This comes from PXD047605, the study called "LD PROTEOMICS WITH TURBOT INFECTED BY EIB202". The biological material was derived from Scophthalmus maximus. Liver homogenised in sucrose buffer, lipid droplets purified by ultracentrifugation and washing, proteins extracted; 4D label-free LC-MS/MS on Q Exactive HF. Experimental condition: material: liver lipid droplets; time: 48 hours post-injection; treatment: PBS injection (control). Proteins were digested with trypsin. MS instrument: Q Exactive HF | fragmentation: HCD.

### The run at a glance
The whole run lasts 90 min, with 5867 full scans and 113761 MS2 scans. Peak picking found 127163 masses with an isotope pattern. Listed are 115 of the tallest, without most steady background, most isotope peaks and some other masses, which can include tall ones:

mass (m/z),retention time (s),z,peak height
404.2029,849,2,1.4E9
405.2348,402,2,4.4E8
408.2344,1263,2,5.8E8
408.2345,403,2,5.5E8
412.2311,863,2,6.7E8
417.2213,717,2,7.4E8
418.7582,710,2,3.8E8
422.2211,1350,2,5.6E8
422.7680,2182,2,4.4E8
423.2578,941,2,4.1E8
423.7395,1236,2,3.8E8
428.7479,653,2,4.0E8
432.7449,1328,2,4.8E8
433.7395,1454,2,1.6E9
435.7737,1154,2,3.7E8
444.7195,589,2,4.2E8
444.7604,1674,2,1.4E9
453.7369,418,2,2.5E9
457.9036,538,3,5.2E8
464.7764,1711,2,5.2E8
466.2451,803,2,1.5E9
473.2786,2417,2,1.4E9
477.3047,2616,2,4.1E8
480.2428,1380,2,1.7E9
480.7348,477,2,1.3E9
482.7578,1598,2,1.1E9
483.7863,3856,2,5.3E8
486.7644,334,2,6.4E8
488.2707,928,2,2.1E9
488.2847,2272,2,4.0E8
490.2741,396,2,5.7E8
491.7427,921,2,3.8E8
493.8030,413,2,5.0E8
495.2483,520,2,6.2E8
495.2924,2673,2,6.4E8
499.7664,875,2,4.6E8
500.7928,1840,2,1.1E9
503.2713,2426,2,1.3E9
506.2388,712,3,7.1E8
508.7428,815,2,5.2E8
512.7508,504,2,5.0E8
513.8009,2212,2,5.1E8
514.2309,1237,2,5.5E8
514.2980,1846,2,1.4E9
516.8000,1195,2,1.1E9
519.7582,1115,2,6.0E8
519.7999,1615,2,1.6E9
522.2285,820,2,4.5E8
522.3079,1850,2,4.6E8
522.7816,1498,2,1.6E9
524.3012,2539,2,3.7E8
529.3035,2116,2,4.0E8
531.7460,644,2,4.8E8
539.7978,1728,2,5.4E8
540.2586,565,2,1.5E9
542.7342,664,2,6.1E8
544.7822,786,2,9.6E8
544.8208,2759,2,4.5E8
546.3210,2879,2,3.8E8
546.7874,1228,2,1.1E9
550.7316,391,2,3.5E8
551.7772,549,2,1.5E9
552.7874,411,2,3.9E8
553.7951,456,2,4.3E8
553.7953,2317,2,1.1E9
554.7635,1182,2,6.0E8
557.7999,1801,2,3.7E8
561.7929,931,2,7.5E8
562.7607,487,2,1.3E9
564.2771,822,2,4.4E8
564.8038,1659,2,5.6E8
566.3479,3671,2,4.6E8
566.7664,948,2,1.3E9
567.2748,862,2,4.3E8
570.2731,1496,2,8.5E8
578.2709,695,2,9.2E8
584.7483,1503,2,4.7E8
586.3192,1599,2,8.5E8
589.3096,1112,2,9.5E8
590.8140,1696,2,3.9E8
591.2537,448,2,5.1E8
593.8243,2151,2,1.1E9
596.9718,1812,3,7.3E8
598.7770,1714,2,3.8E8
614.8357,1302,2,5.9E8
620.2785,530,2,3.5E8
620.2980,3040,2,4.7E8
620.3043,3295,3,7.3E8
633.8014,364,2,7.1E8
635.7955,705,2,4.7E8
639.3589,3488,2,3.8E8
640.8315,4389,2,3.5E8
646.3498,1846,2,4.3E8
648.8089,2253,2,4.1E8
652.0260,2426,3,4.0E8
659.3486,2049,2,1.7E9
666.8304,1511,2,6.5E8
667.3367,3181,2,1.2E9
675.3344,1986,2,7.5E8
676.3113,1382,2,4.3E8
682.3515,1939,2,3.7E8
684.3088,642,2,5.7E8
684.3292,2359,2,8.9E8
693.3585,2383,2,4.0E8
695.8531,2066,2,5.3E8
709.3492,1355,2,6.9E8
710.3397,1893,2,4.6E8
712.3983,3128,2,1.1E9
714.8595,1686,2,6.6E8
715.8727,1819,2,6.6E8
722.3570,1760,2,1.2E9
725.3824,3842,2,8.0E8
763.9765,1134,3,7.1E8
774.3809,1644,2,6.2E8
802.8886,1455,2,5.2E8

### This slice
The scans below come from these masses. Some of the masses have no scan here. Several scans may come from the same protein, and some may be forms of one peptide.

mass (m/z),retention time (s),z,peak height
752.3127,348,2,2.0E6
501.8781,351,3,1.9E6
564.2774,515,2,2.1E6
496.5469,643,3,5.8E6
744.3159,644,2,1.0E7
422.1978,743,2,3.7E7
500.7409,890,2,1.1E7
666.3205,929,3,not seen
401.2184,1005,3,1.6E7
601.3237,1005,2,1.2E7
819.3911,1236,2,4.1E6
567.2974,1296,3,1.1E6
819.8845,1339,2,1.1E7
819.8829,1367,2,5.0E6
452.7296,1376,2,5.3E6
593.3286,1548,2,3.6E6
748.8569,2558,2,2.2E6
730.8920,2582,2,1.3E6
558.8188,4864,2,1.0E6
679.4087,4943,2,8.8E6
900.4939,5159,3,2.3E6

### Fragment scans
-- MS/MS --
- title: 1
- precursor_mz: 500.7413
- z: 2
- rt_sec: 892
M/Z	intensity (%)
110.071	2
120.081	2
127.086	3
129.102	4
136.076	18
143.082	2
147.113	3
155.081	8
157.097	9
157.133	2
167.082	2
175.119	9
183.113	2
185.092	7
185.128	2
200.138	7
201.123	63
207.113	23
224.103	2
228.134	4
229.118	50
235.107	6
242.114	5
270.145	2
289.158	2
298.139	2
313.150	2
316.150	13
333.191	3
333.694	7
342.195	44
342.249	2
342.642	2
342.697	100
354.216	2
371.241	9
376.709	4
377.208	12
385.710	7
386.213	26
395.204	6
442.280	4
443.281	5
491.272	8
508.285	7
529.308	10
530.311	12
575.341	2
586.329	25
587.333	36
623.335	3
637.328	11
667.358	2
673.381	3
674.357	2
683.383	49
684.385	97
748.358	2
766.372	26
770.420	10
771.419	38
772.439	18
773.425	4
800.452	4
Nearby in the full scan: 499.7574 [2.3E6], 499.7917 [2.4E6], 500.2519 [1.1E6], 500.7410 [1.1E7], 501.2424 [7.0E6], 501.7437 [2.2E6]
Ranking: {"AYEELGYR": "90%"}
From: Guanine nucleotide-binding protein G(i) subunit alpha-2 (SMAX5B_002208, A0A2U9BFU0)
Explained peaks:
Y immonium	136.076
y1	175.119
a2	207.113
b2	235.107
y3	395.204
y4	508.285
y5	637.328
y6-H2O	748.358
y6	766.372
Looks chimeric with: DLSPGSAPVR (2+, m/z 499.77): b2 229.118, b3 316.150, y3 371.241, y5 529.308, y6 586.329, y7 683.383

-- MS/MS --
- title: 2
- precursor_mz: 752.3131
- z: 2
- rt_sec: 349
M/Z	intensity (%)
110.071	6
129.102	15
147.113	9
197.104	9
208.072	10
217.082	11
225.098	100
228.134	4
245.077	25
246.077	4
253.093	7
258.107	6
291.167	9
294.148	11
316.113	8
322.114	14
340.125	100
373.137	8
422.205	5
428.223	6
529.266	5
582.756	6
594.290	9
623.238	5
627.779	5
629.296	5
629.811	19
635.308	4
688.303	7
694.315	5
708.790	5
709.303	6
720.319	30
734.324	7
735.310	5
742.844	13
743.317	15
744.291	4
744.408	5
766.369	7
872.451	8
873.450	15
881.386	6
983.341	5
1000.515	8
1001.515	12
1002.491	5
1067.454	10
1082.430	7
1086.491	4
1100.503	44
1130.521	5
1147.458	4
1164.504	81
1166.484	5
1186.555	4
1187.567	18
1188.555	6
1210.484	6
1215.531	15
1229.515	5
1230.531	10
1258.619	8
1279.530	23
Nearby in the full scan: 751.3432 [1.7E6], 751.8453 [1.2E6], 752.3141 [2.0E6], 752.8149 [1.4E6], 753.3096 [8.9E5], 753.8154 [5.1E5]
Ranking: {"SHDPGEDMNVQM[+15.9949]K": "99%"}
From: Guanine nucleotide-binding protein G(i) subunit alpha-2 (SMAX5B_002208, A0A2U9BFU0)
Explained peaks:
H immonium	110.071
y1-H2O	129.102
y1	147.113
a2	197.104
int. ED-CO	217.082
b2	225.098
int. VQ	228.134
int. ED	245.077
int. HD	253.093
y2	294.148
b3-H2O	322.114
b3	340.125
y3	422.205
y10++	582.756
b6	623.238
y5	635.308
y12++	708.790
p-CH4SO++	720.319
p-H2O++	743.317
y6	766.369
y7	881.386
b9	983.341
y9	1067.454
b10	1082.430
y10-CH4SO	1100.503
y10-NH3	1147.458
y10	1164.504
b11	1210.484
y11-CH4SO	1215.531
y11	1279.530

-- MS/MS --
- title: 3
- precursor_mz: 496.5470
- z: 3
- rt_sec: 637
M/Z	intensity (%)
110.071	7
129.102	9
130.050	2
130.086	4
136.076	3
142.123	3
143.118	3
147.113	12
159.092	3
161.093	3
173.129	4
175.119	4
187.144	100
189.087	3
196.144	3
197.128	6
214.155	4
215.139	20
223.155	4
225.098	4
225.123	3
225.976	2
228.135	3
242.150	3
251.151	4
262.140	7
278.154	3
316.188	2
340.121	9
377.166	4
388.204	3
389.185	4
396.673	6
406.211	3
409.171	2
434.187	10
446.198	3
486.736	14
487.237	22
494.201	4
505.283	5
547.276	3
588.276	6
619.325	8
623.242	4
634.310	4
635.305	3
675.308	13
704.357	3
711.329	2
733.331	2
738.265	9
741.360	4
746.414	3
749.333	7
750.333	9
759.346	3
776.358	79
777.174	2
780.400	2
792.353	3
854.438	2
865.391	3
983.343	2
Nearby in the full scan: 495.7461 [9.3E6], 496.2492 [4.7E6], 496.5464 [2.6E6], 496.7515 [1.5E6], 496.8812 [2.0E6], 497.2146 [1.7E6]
Relative to scan 2, this peptide measures about 15.99 Da lighter. Shared peaks include that scan's b2, b3, b6, b9 and y1. Shifted by that mass: that scan's y2 to 278.154, y3 to 406.211, y5 to 619.325, y7 to 865.391.
Ranking: {"SHDPGEDMNVQMK": "99%"}
From: Guanine nucleotide-binding protein G(i) subunit alpha-2 (SMAX5B_002208, A0A2U9BFU0)
Explained peaks:
H immonium	110.071
y1-H2O	129.102
y1-NH3	130.086
y1	147.113
b2	225.098
y2	278.154
b3	340.121
y3-H2O	388.204
y3-NH3	389.185
y3	406.211
b5	494.201
y4	505.283
y5	619.325
b6	623.242
y6-NH3	733.331
b7	738.265
y7	865.391
b9	983.343
Looks chimeric with: TITSSYYR (2+, m/z 495.75): y1 175.119, b2 215.139, b3 316.188, y4 588.276, y5 675.308, y6 776.358

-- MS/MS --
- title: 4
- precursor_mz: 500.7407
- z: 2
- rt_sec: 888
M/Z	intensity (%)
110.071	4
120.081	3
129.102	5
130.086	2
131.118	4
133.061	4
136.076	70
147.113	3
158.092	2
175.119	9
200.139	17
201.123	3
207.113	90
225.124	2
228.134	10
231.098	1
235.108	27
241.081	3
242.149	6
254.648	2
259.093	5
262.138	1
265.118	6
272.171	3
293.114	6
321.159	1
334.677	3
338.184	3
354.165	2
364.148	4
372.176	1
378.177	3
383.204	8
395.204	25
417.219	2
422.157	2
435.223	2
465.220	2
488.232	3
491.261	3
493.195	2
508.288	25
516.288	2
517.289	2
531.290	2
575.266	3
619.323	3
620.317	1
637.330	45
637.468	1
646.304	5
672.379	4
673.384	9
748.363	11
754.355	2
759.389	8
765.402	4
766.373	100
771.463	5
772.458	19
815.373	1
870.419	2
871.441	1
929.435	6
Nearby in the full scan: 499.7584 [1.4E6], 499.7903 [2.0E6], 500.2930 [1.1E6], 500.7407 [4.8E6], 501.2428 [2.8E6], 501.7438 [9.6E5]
The same precursor as scan 1 and at about the same time. Recurring here: scan 1's b2, y1, y3, y4, y5 and y6.
Ranking: {"AYEELGYR": "99%"}
From: Guanine nucleotide-binding protein G(i) subunit alpha-2 (SMAX5B_002208, A0A2U9BFU0)
Explained peaks:
Y immonium	136.076
y1-NH3	158.092
y1	175.119
a2	207.113
int. EE-CO	231.098
b2	235.108
int. EE-H2O	241.081
y4++	254.648
int. EE	259.093
int. YE-CO	265.118
int. YE	293.114
y2-NH3	321.159
y2	338.184
int. EEL-H2O	354.165
b3	364.148
int. EEL	372.176
y3-NH3	378.177
y3	395.204
int. YEE	422.157
y7++	465.220
y4-NH3	491.261
b4	493.195
y4	508.288
y5-H2O	619.323
y5	637.330
y6-H2O	748.363
y6	766.373
y7	929.435

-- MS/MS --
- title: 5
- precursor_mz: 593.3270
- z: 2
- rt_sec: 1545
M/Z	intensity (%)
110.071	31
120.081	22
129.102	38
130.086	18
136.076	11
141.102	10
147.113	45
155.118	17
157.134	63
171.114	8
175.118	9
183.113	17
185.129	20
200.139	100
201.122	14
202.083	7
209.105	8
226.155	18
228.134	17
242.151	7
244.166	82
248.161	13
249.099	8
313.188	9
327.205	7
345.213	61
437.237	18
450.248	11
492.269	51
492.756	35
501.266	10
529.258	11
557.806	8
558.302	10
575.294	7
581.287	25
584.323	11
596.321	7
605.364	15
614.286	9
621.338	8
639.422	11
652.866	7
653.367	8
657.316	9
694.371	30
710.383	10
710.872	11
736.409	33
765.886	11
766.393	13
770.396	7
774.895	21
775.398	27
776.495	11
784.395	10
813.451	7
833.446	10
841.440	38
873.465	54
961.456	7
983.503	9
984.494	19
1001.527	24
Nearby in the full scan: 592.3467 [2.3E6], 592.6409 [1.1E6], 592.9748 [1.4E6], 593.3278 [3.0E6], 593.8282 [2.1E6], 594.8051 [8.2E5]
Ranking: {"AIQHMLFPTK": "99%"}
From: Guanine nucleotide-binding protein G(i) subunit alpha-2 (SMAX5B_002208, A0A2U9BFU0)
Explained peaks:
H immonium	110.071
F immonium	120.081
y1-H2O	129.102
y1-NH3	130.086
y1	147.113
a2	157.134
b2	185.129
int. IQ	242.151
y2	248.161
b3	313.188
y3-H2O	327.205
y3	345.213
y7++	437.237
b4	450.248
y8-NH3++	492.756
y8++	501.266
int. HMLF	529.258
y9++	557.806
b5	581.287
p-H2O++	584.323
y5	605.364
b6	694.371
y6	736.409
b7	841.440
y7	873.465
y8-NH3	984.494
y8	1001.527

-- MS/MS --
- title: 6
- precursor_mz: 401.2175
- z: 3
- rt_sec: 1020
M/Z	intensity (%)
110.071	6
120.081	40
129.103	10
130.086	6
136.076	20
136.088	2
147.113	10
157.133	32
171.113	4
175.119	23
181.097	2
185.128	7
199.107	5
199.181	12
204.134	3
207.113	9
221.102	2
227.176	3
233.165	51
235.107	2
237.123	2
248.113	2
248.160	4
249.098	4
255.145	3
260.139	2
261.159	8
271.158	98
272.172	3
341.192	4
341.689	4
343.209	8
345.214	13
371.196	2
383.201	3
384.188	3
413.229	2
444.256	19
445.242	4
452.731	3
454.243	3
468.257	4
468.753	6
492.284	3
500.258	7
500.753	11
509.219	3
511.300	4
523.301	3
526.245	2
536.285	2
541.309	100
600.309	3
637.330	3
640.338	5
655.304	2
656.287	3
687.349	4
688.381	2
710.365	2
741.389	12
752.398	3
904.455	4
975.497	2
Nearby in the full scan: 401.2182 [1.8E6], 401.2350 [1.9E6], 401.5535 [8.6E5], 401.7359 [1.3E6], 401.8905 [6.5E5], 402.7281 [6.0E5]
Against scan 5, the neutral mass is about 15.99 Da heavier. Recurring here: that scan's b2, y1, y2 and y3. Moved by the same mass: that scan's b6 to 710.365, y6 to 752.398.
Ranking: {"AIQHM[+15.9949]LFPTK": "99%"}
From: Guanine nucleotide-binding protein G(i) subunit alpha-2 (SMAX5B_002208, A0A2U9BFU0)
Explained peaks:
H immonium	110.071
F immonium	120.081
y1-H2O	129.103
y1-NH3	130.086
y1	147.113
a2	157.133
b2	185.128
y2	248.160
y3	345.214
y4	492.284
y8-H2O++	500.258
y8-NH3++	500.753
int. IQHM[+15.9949]	526.245
b6	710.365
y6	752.398

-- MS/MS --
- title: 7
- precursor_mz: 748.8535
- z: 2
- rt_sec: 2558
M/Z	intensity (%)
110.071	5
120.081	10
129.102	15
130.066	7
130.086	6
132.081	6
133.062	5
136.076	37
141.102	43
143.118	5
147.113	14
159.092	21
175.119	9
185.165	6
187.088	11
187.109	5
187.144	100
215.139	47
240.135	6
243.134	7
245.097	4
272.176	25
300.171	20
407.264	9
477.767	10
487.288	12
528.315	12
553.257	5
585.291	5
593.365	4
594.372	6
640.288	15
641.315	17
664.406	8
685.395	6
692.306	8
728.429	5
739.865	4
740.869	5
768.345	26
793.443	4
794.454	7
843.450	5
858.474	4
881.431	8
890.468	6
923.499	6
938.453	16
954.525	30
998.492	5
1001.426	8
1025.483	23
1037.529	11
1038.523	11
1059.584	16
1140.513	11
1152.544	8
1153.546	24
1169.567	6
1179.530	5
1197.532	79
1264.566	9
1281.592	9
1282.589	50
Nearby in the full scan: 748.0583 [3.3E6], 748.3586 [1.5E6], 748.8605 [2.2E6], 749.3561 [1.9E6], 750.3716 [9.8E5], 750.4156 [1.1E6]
Ranking: {"LWGDSGIQSC[+57.0215]FAR": "99%"}
From: Guanine nucleotide-binding protein G(i) subunit alpha-2 (SMAX5B_002208, A0A2U9BFU0)
Explained peaks:
F immonium	120.081
W immonium	159.092
y1	175.119
a2	272.176
b2	300.171
y4	553.257
y5	640.288
y12++	692.306
y6	768.345
y7	881.431
y8	938.453
y9	1025.483
y10	1140.513
y11-H2O	1179.530
y11	1197.532
Looks chimeric with: TLEDDEEASVFLK (2+, m/z 748.36): y1 147.113, b2 215.139, y3 407.264, y5 593.365, y6 664.406, y7 793.443, y10 1152.544, y11 1281.592

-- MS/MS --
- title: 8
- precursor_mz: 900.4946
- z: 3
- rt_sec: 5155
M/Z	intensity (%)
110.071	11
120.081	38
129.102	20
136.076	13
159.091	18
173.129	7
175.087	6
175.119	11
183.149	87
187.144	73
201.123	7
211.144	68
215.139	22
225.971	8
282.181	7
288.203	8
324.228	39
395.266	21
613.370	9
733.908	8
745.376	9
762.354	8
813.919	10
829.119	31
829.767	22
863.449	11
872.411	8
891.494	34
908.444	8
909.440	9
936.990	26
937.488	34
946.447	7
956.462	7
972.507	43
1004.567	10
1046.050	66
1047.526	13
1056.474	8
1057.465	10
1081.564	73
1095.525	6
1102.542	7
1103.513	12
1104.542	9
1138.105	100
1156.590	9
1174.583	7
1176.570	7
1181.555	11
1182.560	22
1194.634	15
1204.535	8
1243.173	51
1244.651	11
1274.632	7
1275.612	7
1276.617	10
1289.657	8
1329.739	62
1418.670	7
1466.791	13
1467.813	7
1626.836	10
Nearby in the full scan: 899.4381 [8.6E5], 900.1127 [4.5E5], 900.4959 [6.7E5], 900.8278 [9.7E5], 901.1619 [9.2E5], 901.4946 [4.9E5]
Ranking: {"TIPILAFAFVC[+57.0215]HPEVLPIYTELR": "99%"}
From: Guanine nucleotide-binding protein G(i) subunit alpha-2 (SMAX5B_002208, A0A2U9BFU0)
Explained peaks:
H immonium	110.071
F immonium	120.081
Y immonium	136.076
y1	175.119
int. IP-CO	183.149
a2	187.144
int. IP	211.144
b2	215.139
y2	288.203
int. IPI	324.228
int. PILA	395.266
int. PILAFA	613.370
y12++	733.908
y13++	813.919
y21+++	829.119
y14++	863.449
y7	891.494
y15++	936.990
y15++ 13C	937.488
y16++	972.507
y8	1004.567
y17++	1046.050
y18++	1081.564
y19++	1138.105
y20++	1194.634
y21++	1243.173
y11	1329.739
y12	1466.791
y13	1626.836

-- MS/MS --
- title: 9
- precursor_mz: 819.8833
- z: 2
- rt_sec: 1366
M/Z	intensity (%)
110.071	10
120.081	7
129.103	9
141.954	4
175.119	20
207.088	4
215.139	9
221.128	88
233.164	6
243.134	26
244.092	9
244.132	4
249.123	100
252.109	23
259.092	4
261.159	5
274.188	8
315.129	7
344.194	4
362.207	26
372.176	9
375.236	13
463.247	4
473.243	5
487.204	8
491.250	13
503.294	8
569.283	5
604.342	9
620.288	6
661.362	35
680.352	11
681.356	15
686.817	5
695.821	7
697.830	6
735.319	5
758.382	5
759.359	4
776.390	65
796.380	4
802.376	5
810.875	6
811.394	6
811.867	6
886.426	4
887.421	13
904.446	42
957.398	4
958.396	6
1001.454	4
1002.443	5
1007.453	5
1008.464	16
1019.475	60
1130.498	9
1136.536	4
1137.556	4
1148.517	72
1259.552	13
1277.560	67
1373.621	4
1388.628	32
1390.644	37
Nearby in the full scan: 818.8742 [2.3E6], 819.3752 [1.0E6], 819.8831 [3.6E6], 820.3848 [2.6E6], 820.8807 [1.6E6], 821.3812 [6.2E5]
Ranking: {"TFLEEDQN[+0.9840]GTQTVR": "99%"}
From: Guanine nucleotide-binding protein G(i) subunit alpha-2 (SMAX5B_002208, A0A2U9BFU0)
Explained peaks:
F immonium	120.081
y1	175.119
int. LE-CO	215.139
a2	221.128
int. FL-CO	233.164
int. LE	243.134
int. DQ	244.092
b2	249.123
int. EE	259.092
int. FL	261.159
y2	274.188
b3-H2O	344.194
b3	362.207
int. LEE	372.176
y3	375.236
b4-H2O	473.243
int. LEED	487.204
b4	491.250
y4	503.294
y5	604.342
b5	620.288
y6	661.362
y12-H2O++	686.817
y12++	695.821
b6	735.319
y7-H2O	758.382
y7-NH3	759.359
y7	776.390
p-H2O++	810.875
y8-NH3	887.421
y8	904.446
y9-NH3	1002.443
y9	1019.475
y10-H2O	1130.498
y10	1148.517
y11-H2O	1259.552
y11	1277.560
y12-NH3	1373.621
y12	1390.644

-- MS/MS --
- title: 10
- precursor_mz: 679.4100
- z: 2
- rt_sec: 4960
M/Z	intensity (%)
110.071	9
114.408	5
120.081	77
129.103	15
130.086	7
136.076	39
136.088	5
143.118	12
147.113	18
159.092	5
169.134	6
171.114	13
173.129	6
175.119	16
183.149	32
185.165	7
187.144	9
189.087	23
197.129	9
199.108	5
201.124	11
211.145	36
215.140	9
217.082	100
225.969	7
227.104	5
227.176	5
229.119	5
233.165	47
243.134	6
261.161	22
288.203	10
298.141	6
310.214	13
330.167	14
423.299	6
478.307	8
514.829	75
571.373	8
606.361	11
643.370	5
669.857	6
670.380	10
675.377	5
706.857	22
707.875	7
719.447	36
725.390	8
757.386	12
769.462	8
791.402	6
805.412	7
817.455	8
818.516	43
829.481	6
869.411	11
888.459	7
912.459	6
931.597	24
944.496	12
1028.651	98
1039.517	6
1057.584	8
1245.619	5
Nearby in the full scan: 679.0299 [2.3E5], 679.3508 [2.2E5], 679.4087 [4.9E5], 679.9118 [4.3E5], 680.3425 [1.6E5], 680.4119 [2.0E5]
Ranking: {"SELPLVIQAFLK": "99%"}
From: Guanine nucleotide-binding protein G(i) subunit alpha-2 (SMAX5B_002208, A0A2U9BFU0)
Explained peaks:
F immonium	120.081
y1-H2O	129.103
y1-NH3	130.086
y1	147.113
int. LP-CO	183.149
a2	189.087
int. LP	211.145
int. EL-CO	215.140
b2	217.082
int. FL-CO	233.165
int. EL	243.134
int. FL	261.161
int. PLV	310.214
b3	330.167
int. LPLV	423.299
y4	478.307
y9++	514.829
y10++	571.373
y5	606.361
y6	719.447
y7	818.516
y8	931.597
y9	1028.651

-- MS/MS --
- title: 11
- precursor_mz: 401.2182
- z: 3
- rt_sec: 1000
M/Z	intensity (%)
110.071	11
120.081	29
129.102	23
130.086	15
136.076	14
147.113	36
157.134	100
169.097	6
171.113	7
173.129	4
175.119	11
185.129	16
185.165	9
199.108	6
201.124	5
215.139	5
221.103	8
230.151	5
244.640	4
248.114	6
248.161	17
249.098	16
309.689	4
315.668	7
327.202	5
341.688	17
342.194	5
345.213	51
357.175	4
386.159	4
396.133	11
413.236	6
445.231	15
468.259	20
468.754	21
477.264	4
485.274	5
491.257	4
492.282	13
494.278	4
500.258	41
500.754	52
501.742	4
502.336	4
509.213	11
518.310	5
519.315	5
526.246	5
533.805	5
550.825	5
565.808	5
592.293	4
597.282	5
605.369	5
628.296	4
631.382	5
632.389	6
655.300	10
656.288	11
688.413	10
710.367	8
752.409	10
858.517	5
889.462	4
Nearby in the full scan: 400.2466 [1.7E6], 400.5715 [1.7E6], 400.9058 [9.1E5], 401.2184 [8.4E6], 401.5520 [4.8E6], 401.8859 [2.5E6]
The same precursor as scan 6 and at about the same time. Recurring here: scan 6's b2, b6, y1, y2, y3, y4 and y6.
Ranking: {"AIQHM[+15.9949]LFPTK": "99%"}
From: Guanine nucleotide-binding protein G(i) subunit alpha-2 (SMAX5B_002208, A0A2U9BFU0)
Explained peaks:
H immonium	110.071
F immonium	120.081
y1-H2O	129.102
y1-NH3	130.086
y1	147.113
a2	157.134
int. PT-CO	171.113
b2	185.129
int. PT	199.108
y2-H2O	230.151
y2	248.161
y3-H2O	327.202
y3	345.213
y7-CH4SO++	413.236
y7++	445.231
y4	492.282
y8-H2O++	500.258
y8-NH3++	500.754
int. IQHM[+15.9949]	526.246
y9-CH4SO++	533.805
y9++	565.808
b5	597.282
y5	605.369
b6	710.367
y6	752.409
y7	889.462

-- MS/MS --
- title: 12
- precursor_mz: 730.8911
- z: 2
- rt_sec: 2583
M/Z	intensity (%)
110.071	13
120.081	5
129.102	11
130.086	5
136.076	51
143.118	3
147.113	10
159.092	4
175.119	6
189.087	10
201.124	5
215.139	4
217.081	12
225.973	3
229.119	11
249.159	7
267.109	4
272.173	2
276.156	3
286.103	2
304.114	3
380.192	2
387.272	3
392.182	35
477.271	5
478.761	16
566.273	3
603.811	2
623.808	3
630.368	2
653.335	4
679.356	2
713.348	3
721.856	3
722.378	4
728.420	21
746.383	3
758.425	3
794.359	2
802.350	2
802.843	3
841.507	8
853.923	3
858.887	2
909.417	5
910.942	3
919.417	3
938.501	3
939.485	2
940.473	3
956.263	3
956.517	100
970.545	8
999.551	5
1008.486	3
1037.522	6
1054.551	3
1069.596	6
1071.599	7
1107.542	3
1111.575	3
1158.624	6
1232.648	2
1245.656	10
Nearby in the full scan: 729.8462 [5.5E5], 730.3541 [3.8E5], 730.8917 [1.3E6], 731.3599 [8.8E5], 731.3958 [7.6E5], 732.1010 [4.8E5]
Ranking: {"LDYIPTQQDVLR": "99%"}
From: Guanine nucleotide-binding protein G(i) subunit alpha-2 (SMAX5B_002208, A0A2U9BFU0)
Explained peaks:
Y immonium	136.076
y1	175.119
a2	201.124
b2	229.119
y3	387.272
b3	392.182
y8++	478.761
p-NH3++	722.378
y6	758.425
y8-H2O	938.501
y8-NH3	939.485
y8	956.517
y9	1069.596
y10	1232.648
Looks chimeric with: SESSTELPELLEK (2+, m/z 731.37): y1 147.113, b2 217.081, y2 276.156, b3 304.114, y6 728.420, y7 841.507, y8 970.545, y9 1071.599, y10 1158.624, y11 1245.656

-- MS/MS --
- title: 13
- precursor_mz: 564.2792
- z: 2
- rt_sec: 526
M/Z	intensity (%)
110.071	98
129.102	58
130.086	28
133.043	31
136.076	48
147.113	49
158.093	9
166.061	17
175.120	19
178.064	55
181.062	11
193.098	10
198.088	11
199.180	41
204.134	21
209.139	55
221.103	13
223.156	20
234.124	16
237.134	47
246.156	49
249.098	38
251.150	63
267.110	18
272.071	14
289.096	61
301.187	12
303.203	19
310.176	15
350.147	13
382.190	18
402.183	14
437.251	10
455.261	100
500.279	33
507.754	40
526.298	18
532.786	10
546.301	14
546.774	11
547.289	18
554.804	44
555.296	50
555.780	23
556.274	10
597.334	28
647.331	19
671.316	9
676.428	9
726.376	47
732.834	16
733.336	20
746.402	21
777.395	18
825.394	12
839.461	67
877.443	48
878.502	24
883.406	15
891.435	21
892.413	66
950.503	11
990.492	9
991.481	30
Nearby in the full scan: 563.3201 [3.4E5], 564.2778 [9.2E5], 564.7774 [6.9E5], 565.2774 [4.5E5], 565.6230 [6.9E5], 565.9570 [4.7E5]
Ranking: {"C[+57.0215]QLEAAPGPGK": "99%"}
From: Bifunctional heparan sulfate N-deacetylase/N-sulfotransferase 1 (F2P81_007635, A0A6A4T5Y6)
Explained peaks:
y1-H2O	129.102
y1-NH3	130.086
a1	133.043
y1	147.113
y2	204.134
b2-NH3	272.071
b2	289.096
y3	301.187
b3	402.183
y5	455.261
y6	526.298
y7	597.334
y8	726.376
y9	839.461

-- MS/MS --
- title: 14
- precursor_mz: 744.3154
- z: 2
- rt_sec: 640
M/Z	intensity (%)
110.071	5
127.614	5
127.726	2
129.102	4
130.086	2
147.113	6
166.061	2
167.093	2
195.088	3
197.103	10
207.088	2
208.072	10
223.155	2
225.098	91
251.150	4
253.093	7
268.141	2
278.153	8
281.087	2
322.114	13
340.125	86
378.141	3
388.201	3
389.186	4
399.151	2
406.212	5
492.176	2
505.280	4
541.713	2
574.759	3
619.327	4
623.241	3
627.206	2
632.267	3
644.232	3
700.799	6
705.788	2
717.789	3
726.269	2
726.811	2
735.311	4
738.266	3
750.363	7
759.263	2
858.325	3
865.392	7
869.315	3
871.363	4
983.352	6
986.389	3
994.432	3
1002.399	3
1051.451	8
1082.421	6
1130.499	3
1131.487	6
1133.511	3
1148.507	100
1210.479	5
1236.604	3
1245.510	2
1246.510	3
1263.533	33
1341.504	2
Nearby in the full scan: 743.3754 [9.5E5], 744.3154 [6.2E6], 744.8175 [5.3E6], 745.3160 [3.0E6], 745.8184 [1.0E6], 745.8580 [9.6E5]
The same neutral mass as scan 3, at another charge and at about the same time. The peaks in common include scan 3's b7, b9, y1, y2, y3, y4, y5 and y7.
Ranking: {"SHDPGEDMNVQMK": "99%"}
From: Guanine nucleotide-binding protein G(i) subunit alpha-2 (SMAX5B_002208, A0A2U9BFU0)
Explained peaks:
H immonium	110.071
y1-H2O	129.102
y1-NH3	130.086
y1	147.113
a2	197.103
b2-H2O	207.088
b2	225.098
int. HD	253.093
y2	278.153
b3-H2O	322.114
b3	340.125
y3-H2O	388.201
y3-NH3	389.186
int. DPGE	399.151
y3	406.212
b9++	492.176
y4	505.280
b10++	541.713
y10++	574.759
y5	619.327
b6	623.241
y11++	632.267
int. PGEDMN	644.232
y12++	700.799
p-H2O++	735.311
b7	738.266
y6	750.363
y7	865.392
b8	869.315
b9	983.352
y8	994.432
y9	1051.451
b10	1082.421
y10-H2O	1130.499
y10-NH3	1131.487
y10	1148.507
b11	1210.479
y11-NH3	1246.510
y11	1263.533

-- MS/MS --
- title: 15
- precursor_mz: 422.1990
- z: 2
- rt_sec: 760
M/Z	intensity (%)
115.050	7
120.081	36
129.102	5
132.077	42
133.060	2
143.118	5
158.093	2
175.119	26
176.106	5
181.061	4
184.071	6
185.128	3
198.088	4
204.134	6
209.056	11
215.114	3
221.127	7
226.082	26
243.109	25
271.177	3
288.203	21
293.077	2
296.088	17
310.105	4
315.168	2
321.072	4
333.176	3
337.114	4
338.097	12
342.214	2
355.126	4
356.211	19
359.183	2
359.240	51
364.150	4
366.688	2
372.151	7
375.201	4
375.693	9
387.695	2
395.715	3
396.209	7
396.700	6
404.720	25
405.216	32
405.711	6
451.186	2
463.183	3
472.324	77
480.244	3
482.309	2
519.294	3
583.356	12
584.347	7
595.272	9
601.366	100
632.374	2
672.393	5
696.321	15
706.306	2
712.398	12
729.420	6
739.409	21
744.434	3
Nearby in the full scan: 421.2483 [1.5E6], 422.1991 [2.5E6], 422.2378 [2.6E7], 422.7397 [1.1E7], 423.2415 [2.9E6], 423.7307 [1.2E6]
Ranking: {"FTDFEGK": "90%"}
From: Guanine nucleotide-binding protein G(i) subunit alpha-2 (SMAX5B_002208, A0A2U9BFU0)
Explained peaks:
F immonium	120.081
y1-H2O	129.102
y2	204.134
a2	221.127
y3-H2O	315.168
y3	333.176
b3	364.150
y4	480.244
y5	595.272
y6	696.321
Looks chimeric with: NQELALR (2+, m/z 422.24): y1 175.119, b2 243.109, y2 288.203, y3 359.240, b3 372.151, y4 472.324, y5 601.366, y6 729.420

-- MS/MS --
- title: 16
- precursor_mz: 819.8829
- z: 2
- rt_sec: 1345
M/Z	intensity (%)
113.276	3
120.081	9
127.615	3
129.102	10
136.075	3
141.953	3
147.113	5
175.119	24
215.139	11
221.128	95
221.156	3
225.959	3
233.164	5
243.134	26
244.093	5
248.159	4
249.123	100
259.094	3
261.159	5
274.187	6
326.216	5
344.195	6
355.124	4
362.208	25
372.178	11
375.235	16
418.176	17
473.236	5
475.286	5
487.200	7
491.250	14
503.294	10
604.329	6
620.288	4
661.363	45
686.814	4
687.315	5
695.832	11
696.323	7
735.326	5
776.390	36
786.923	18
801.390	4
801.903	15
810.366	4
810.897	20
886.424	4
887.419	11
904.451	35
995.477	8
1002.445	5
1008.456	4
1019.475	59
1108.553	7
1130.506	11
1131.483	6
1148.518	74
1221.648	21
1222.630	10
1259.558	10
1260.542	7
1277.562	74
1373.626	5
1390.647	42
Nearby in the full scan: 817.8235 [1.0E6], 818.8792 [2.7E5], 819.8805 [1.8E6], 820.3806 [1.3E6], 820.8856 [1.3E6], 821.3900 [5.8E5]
The same precursor as scan 9 and at about the same time. Shared peaks include scan 9's y6, y7, y8, y9, y10, y11, y12 and y12++.
Ranking: {"TFLEEDQN[+0.9840]GTQTVR": "99%"}
From: Guanine nucleotide-binding protein G(i) subunit alpha-2 (SMAX5B_002208, A0A2U9BFU0)
Explained peaks:
F immonium	120.081
y1	175.119
int. LE-CO	215.139
a2	221.128
int. FL-CO	233.164
int. LE	243.134
int. DQ	244.093
b2	249.123
int. EE	259.094
int. FL	261.159
y2	274.187
b3-H2O	344.195
b3	362.208
int. LEE	372.178
y3	375.235
b4-H2O	473.236
int. LEED	487.200
b4	491.250
y4	503.294
b5	620.288
y6	661.363
y12-H2O++	686.814
y12-NH3++	687.315
y12++	695.832
b6	735.326
y7	776.390
y8-NH3	887.419
y8	904.451
y9-NH3	1002.445
y9	1019.475
y10-H2O	1130.506
y10-NH3	1131.483
y10	1148.518
y11-H2O	1259.558
y11-NH3	1260.542
y11	1277.562
y12-NH3	1373.626
y12	1390.647

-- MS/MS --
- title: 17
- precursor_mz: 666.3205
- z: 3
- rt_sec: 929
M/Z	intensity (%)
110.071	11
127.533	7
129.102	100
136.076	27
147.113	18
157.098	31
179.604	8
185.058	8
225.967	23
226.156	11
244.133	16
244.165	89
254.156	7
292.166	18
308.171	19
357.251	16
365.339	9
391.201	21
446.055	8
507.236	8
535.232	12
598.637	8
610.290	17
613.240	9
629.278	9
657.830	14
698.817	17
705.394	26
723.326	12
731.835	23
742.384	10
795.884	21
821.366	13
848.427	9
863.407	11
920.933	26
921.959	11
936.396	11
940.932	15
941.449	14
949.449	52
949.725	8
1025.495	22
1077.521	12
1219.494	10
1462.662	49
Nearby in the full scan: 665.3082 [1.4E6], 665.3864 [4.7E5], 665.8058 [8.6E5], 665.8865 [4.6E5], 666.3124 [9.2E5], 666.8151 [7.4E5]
Ranking: {"VGSYKPQC[+57.0215]DEQGQYLPK": "99%"}
From: Bifunctional heparan sulfate N-deacetylase/N-sulfotransferase 1 (F2P81_007635, A0A6A4T5Y6)
Explained peaks:
a2	129.102
Y immonium	136.076
y1	147.113
b2	157.098
y2-H2O	226.156
b3	244.133
y2	244.165
int. YK	292.166
y3	357.251
y6	705.394
y12-NH3++	723.326
y12++	731.835
b7-H2O	742.384
y13++	795.884
y15++	920.933
y16-NH3++	940.932
y16++	949.449
y9	1077.521
y12	1462.662

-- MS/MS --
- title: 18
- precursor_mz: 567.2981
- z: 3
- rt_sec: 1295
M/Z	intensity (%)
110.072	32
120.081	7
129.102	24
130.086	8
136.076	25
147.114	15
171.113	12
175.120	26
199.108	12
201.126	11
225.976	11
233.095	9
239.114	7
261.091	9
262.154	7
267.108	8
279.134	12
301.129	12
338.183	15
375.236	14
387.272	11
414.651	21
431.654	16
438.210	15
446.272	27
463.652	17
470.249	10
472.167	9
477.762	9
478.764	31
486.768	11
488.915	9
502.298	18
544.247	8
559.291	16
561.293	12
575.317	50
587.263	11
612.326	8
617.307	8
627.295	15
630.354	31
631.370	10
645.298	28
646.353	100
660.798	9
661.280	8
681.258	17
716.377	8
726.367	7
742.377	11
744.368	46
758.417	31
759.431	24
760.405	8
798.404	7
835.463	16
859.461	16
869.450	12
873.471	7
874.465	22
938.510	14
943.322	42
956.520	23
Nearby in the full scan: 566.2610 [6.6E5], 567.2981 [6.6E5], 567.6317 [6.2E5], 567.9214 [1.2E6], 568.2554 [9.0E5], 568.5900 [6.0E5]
Ranking: {"ISHGSYVPTQQDVLR": "99%"}
From: a variant or close relative of Guanine nucleotide-binding protein G(i) subunit alpha-2 (SMAX5B_002208, A0A2U9BFU0)
Explained peaks:
H immonium	110.072
Y immonium	136.076
y1	175.120
b2	201.126
b3	338.183
y3	387.272
y8-NH3++	470.249
y8++	478.764
y4	502.298
p-H2O+++	561.293
a6	617.307
b6-H2O	627.295
y5	630.354
b6	645.298
a7	716.377
b7-H2O	726.367
b7	744.368
y6	758.417
y7	859.461
y8-H2O	938.510
y8	956.520

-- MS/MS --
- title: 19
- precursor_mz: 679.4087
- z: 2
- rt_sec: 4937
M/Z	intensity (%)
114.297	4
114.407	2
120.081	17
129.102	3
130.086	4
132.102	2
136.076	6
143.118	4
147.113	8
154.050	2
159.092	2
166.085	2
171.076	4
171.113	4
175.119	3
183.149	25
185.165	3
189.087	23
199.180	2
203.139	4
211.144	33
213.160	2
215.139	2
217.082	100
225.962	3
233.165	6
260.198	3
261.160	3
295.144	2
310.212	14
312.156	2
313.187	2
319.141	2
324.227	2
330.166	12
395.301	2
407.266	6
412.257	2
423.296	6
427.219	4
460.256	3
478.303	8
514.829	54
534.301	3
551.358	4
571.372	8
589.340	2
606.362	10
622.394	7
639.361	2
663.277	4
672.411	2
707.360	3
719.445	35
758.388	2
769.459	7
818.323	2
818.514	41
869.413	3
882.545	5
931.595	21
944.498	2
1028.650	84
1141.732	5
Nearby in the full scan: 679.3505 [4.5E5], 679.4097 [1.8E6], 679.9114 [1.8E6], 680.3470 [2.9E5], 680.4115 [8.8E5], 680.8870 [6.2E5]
Same precursor as scan 10 and at about the same time. Shared peaks include that scan's y4, y5, y6, y7, y8, y9, y9++ and y10++.
Ranking: {"SELPLVIQAFLK": "99%"}
From: Guanine nucleotide-binding protein G(i) subunit alpha-2 (SMAX5B_002208, A0A2U9BFU0)
Explained peaks:
F immonium	120.081
y1-H2O	129.102
y1-NH3	130.086
y1	147.113
int. LP-CO	183.149
int. LV-CO	185.165
a2	189.087
int. LP	211.144
int. LV	213.160
b2	217.082
int. FL-CO	233.165
y2	260.198
int. FL	261.160
int. PLV	310.212
b3-H2O	312.156
int. IQA	313.187
int. LPL	324.227
b3	330.166
y3	407.266
int. VIQA	412.257
int. LPLV	423.296
b4	427.219
int. IQAF	460.256
y4	478.303
y9++	514.829
int. PLVIQ	551.358
y10++	571.372
y5-NH3	589.340
y5	606.362
int. PLVIQA	622.394
y6	719.445
y7	818.514
y8	931.595
y9	1028.650
y10	1141.732

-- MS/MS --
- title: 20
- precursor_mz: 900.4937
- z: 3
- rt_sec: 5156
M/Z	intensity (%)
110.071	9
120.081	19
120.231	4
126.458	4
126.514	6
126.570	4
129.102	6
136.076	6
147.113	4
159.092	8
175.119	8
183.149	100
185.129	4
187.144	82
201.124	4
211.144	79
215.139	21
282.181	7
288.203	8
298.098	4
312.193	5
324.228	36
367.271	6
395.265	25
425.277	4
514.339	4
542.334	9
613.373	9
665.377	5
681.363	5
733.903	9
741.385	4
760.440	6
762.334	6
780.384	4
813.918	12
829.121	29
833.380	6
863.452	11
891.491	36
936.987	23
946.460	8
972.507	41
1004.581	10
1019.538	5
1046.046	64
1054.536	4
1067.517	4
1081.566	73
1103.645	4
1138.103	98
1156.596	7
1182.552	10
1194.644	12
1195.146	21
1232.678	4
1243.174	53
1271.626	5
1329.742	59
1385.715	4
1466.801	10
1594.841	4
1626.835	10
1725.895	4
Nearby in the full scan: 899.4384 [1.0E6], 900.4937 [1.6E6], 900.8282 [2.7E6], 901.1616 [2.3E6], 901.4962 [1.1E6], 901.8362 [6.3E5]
The same precursor as scan 8 and at about the same time. Recurring here: that scan's y15++, y16++, y17++, y18++, y19++, y20++, y21++ and y21+++.
Ranking: {"TIPILAFAFVC[+57.0215]HPEVLPIYTELR": "99%"}
From: Guanine nucleotide-binding protein G(i) subunit alpha-2 (SMAX5B_002208, A0A2U9BFU0)
Explained peaks:
H immonium	110.071
F immonium	120.081
Y immonium	136.076
y1	175.119
int. IP-CO	183.149
int. LA	185.129
a2	187.144
int. IP	211.144
b2	215.139
y2	288.203
int. C[+57.0215]H	298.098
b3	312.193
int. IPI	324.228
int. PILA	395.265
b4	425.277
int. PILAF	542.334
int. PILAFA	613.373
y11++	665.377
y5	681.363
y12++	733.903
y13++	813.918
y21+++	829.121
y14++	863.452
y7	891.491
y15++	936.987
y16++	972.507
y8	1004.581
y17++	1046.046
y18++	1081.566
y9	1103.645
y19++	1138.103
y20++	1194.644
y20++ 13C	1195.146
y10	1232.678
y21++	1243.174
y11	1329.742
y12	1466.801
y13	1626.835
y14	1725.895

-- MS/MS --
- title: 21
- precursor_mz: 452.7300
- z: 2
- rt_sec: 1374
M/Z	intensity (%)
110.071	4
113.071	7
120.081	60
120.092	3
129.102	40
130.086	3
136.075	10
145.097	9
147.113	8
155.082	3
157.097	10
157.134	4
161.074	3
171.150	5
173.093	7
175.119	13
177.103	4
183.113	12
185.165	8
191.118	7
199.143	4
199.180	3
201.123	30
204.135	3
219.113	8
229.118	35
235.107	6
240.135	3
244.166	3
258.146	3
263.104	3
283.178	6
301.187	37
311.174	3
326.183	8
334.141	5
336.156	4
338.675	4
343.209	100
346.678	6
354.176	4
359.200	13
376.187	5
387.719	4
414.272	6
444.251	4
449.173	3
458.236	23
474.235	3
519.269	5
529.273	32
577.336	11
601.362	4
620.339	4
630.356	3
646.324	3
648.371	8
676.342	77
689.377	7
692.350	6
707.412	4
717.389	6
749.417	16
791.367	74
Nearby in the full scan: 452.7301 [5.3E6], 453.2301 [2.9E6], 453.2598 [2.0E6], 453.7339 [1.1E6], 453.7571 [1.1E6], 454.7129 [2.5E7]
Ranking: {"IDFADPAR": "99%"}
From: a variant or close relative of Guanine nucleotide-binding protein G(i) subunit alpha-2 (SMAX5B_002208, A0A2U9BFU0)
Explained peaks:
F immonium	120.081
y1	175.119
int. FA-CO	191.118
a2	201.123
int. FA	219.113
b2	229.118
int. DF-CO	235.107
int. DF	263.104
y3-NH3	326.183
int. DFA	334.141
y6++	338.675
y3	343.209
b3	376.187
y4	458.236
y5	529.273
y6	676.342
y7	791.367
Looks chimeric with: GVTAYLPGK (2+, m/z 453.26): y1 147.113, b2 157.097, y2 204.135, b3 258.146, y3 301.187, y4 414.272, y5 577.336, y6 648.371, y7 749.417

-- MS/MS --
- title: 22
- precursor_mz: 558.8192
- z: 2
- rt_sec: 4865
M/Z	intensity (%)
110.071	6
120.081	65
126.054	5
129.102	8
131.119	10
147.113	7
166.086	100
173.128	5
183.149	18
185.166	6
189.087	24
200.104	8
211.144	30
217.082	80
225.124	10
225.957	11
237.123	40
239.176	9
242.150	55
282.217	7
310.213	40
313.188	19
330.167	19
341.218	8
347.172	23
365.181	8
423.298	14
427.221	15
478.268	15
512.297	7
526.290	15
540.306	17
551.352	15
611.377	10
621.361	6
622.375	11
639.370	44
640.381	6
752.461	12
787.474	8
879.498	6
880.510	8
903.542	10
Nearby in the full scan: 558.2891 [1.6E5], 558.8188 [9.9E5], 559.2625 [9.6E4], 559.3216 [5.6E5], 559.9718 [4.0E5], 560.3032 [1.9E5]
Compared with scan 19, the neutral mass is about 241.18 Da lighter. Recurring here: that scan's b2, b3 and b4. Shifted by that mass: scan 19's y3 to 166.086 (y1 here), y4 to 237.123 (y2 here), y5 to 365.181 (y3 here), y6 to 478.268 (y4 here), y9 to 787.474 (y7 here).
Ranking: {"SELPLVIQAF": "99%"}
From: Guanine nucleotide-binding protein G(i) subunit alpha-2 (SMAX5B_002208, A0A2U9BFU0)
Explained peaks:
F immonium	120.081
y1	166.086
int. LP-CO	183.149
a2	189.087
int. QA	200.104
int. LP	211.144
b2	217.082
y2	237.123
int. IQ	242.150
int. PLV	310.213
int. IQA	313.188
b3	330.167
int. VIQ	341.218
y3-H2O	347.172
y3	365.181
int. LPLV	423.298
b4	427.221
y4	478.268
b5	540.306
a6	611.377
b6-H2O	621.361
b6	639.370
b7	752.461
y7	787.474
b8	880.510

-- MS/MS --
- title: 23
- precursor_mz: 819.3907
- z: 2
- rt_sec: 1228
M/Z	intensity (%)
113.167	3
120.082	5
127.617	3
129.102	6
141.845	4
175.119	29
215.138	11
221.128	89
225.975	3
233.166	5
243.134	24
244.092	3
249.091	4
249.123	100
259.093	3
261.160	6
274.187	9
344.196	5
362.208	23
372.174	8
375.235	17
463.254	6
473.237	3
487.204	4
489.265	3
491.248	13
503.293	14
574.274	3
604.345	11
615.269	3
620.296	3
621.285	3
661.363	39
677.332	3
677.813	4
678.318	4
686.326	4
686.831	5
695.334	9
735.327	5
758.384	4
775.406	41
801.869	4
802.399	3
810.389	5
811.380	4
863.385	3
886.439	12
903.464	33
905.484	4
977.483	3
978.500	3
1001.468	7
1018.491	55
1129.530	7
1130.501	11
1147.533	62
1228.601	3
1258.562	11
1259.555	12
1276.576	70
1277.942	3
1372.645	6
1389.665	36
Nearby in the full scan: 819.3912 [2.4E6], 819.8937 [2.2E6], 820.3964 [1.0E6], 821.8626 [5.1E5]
Compared with scan 16, the neutral mass is about 0.98 Da lighter. The peaks in common include that scan's b4, b5, b6, y1, y2, y3, y4 and y6. Moved by the same mass: scan 16's y7 to 775.406, y8 to 903.464, y9 to 1018.491, y10 to 1147.533, y11 to 1276.576.
Ranking: {"TFLEEDQNGTQTVR": "99%"}
From: Guanine nucleotide-binding protein G(i) subunit alpha-2 (SMAX5B_002208, A0A2U9BFU0)
Explained peaks:
F immonium	120.082
y1	175.119
int. LE-CO	215.138
a2	221.128
int. FL-CO	233.166
int. LE	243.134
int. DQ	244.092
b2	249.123
int. EE	259.093
int. FL	261.160
y2	274.187
b3-H2O	344.196
b3	362.208
int. LEE	372.174
y3	375.235
a4	463.254
b4-H2O	473.237
int. LEED	487.204
b4	491.248
y4	503.293
y10++	574.274
y5	604.345
b5	620.296
y6	661.363
y12-H2O++	686.326
y12-H2O++ 13C	686.831
y12++	695.334
b6	735.327
y7-NH3	758.384
y7	775.406
p-H2O++	810.389
b7	863.385
y8-NH3	886.439
y8	903.464
y9-NH3	1001.468
y9	1018.491
y10-H2O	1129.530
y10-NH3	1130.501
y10	1147.533
y11-H2O	1258.562
y11-NH3	1259.555
y11	1276.576
y12-NH3	1372.645
y12	1389.665

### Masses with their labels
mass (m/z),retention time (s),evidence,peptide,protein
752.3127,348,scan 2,SHDPGEDMNVQM[+15.9949]K,Guanine nucleotide-binding protein G(i) subunit alpha-2 (A0A2U9BFU0)
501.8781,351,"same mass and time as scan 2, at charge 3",SHDPGEDMNVQM[+15.9949]K,Guanine nucleotide-binding protein G(i) subunit alpha-2 (A0A2U9BFU0)
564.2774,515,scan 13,C[+57.0215]QLEAAPGPGK,Bifunctional heparan sulfate N-deacetylase/N-sulfotransferase 1 (A0A6A4T5Y6)
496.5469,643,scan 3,SHDPGEDMNVQMK,Guanine nucleotide-binding protein G(i) subunit alpha-2 (A0A2U9BFU0)
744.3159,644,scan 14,SHDPGEDMNVQMK,Guanine nucleotide-binding protein G(i) subunit alpha-2 (A0A2U9BFU0)
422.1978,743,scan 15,FTDFEGK,Guanine nucleotide-binding protein G(i) subunit alpha-2 (A0A2U9BFU0)
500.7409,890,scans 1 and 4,AYEELGYR,Guanine nucleotide-binding protein G(i) subunit alpha-2 (A0A2U9BFU0)
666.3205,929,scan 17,VGSYKPQC[+57.0215]DEQGQYLPK,Bifunctional heparan sulfate N-deacetylase/N-sulfotransferase 1 (A0A6A4T5Y6)
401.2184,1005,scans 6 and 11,AIQHM[+15.9949]LFPTK,Guanine nucleotide-binding protein G(i) subunit alpha-2 (A0A2U9BFU0)
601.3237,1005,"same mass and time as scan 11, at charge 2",AIQHM[+15.9949]LFPTK,Guanine nucleotide-binding protein G(i) subunit alpha-2 (A0A2U9BFU0)
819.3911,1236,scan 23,TFLEEDQNGTQTVR,Guanine nucleotide-binding protein G(i) subunit alpha-2 (A0A2U9BFU0)
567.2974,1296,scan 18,ISHGSYVPTQQDVLR,a variant or close relative of Guanine nucleotide-binding protein G(i) subunit alpha-2 (A0A2U9BFU0)
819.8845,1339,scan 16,TFLEEDQN[+0.9840]GTQTVR,Guanine nucleotide-binding protein G(i) subunit alpha-2 (A0A2U9BFU0)
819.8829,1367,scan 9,TFLEEDQN[+0.9840]GTQTVR,Guanine nucleotide-binding protein G(i) subunit alpha-2 (A0A2U9BFU0)
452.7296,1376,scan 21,IDFADPAR,a variant or close relative of Guanine nucleotide-binding protein G(i) subunit alpha-2 (A0A2U9BFU0)
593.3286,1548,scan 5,AIQHMLFPTK,Guanine nucleotide-binding protein G(i) subunit alpha-2 (A0A2U9BFU0)
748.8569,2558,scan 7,LWGDSGIQSC[+57.0215]FAR,Guanine nucleotide-binding protein G(i) subunit alpha-2 (A0A2U9BFU0)
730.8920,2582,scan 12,LDYIPTQQDVLR,Guanine nucleotide-binding protein G(i) subunit alpha-2 (A0A2U9BFU0)
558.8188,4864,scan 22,SELPLVIQAF,Guanine nucleotide-binding protein G(i) subunit alpha-2 (A0A2U9BFU0)
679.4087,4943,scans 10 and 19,SELPLVIQAFLK,Guanine nucleotide-binding protein G(i) subunit alpha-2 (A0A2U9BFU0)
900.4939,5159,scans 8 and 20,TIPILAFAFVC[+57.0215]HPEVLPIYTELR,Guanine nucleotide-binding protein G(i) subunit alpha-2 (A0A2U9BFU0)

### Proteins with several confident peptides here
- Scans 1, 2, 3, 4, 5, 6, 7, 8, 9, 10, 11, 12, 14, 15, 16, 18, 19, 20, 21, 22 and 23: 12 peptides of Guanine nucleotide-binding protein G(i) subunit alpha-2 (SMAX5B_002208, A0A2U9BFU0) or of its close relatives.
- Scans 13 and 17: 2 peptides of Bifunctional heparan sulfate N-deacetylase/N-sulfotransferase 1 (F2P81_007635, A0A6A4T5Y6). These scans cover residues 1138-1165 of its 1658 residues.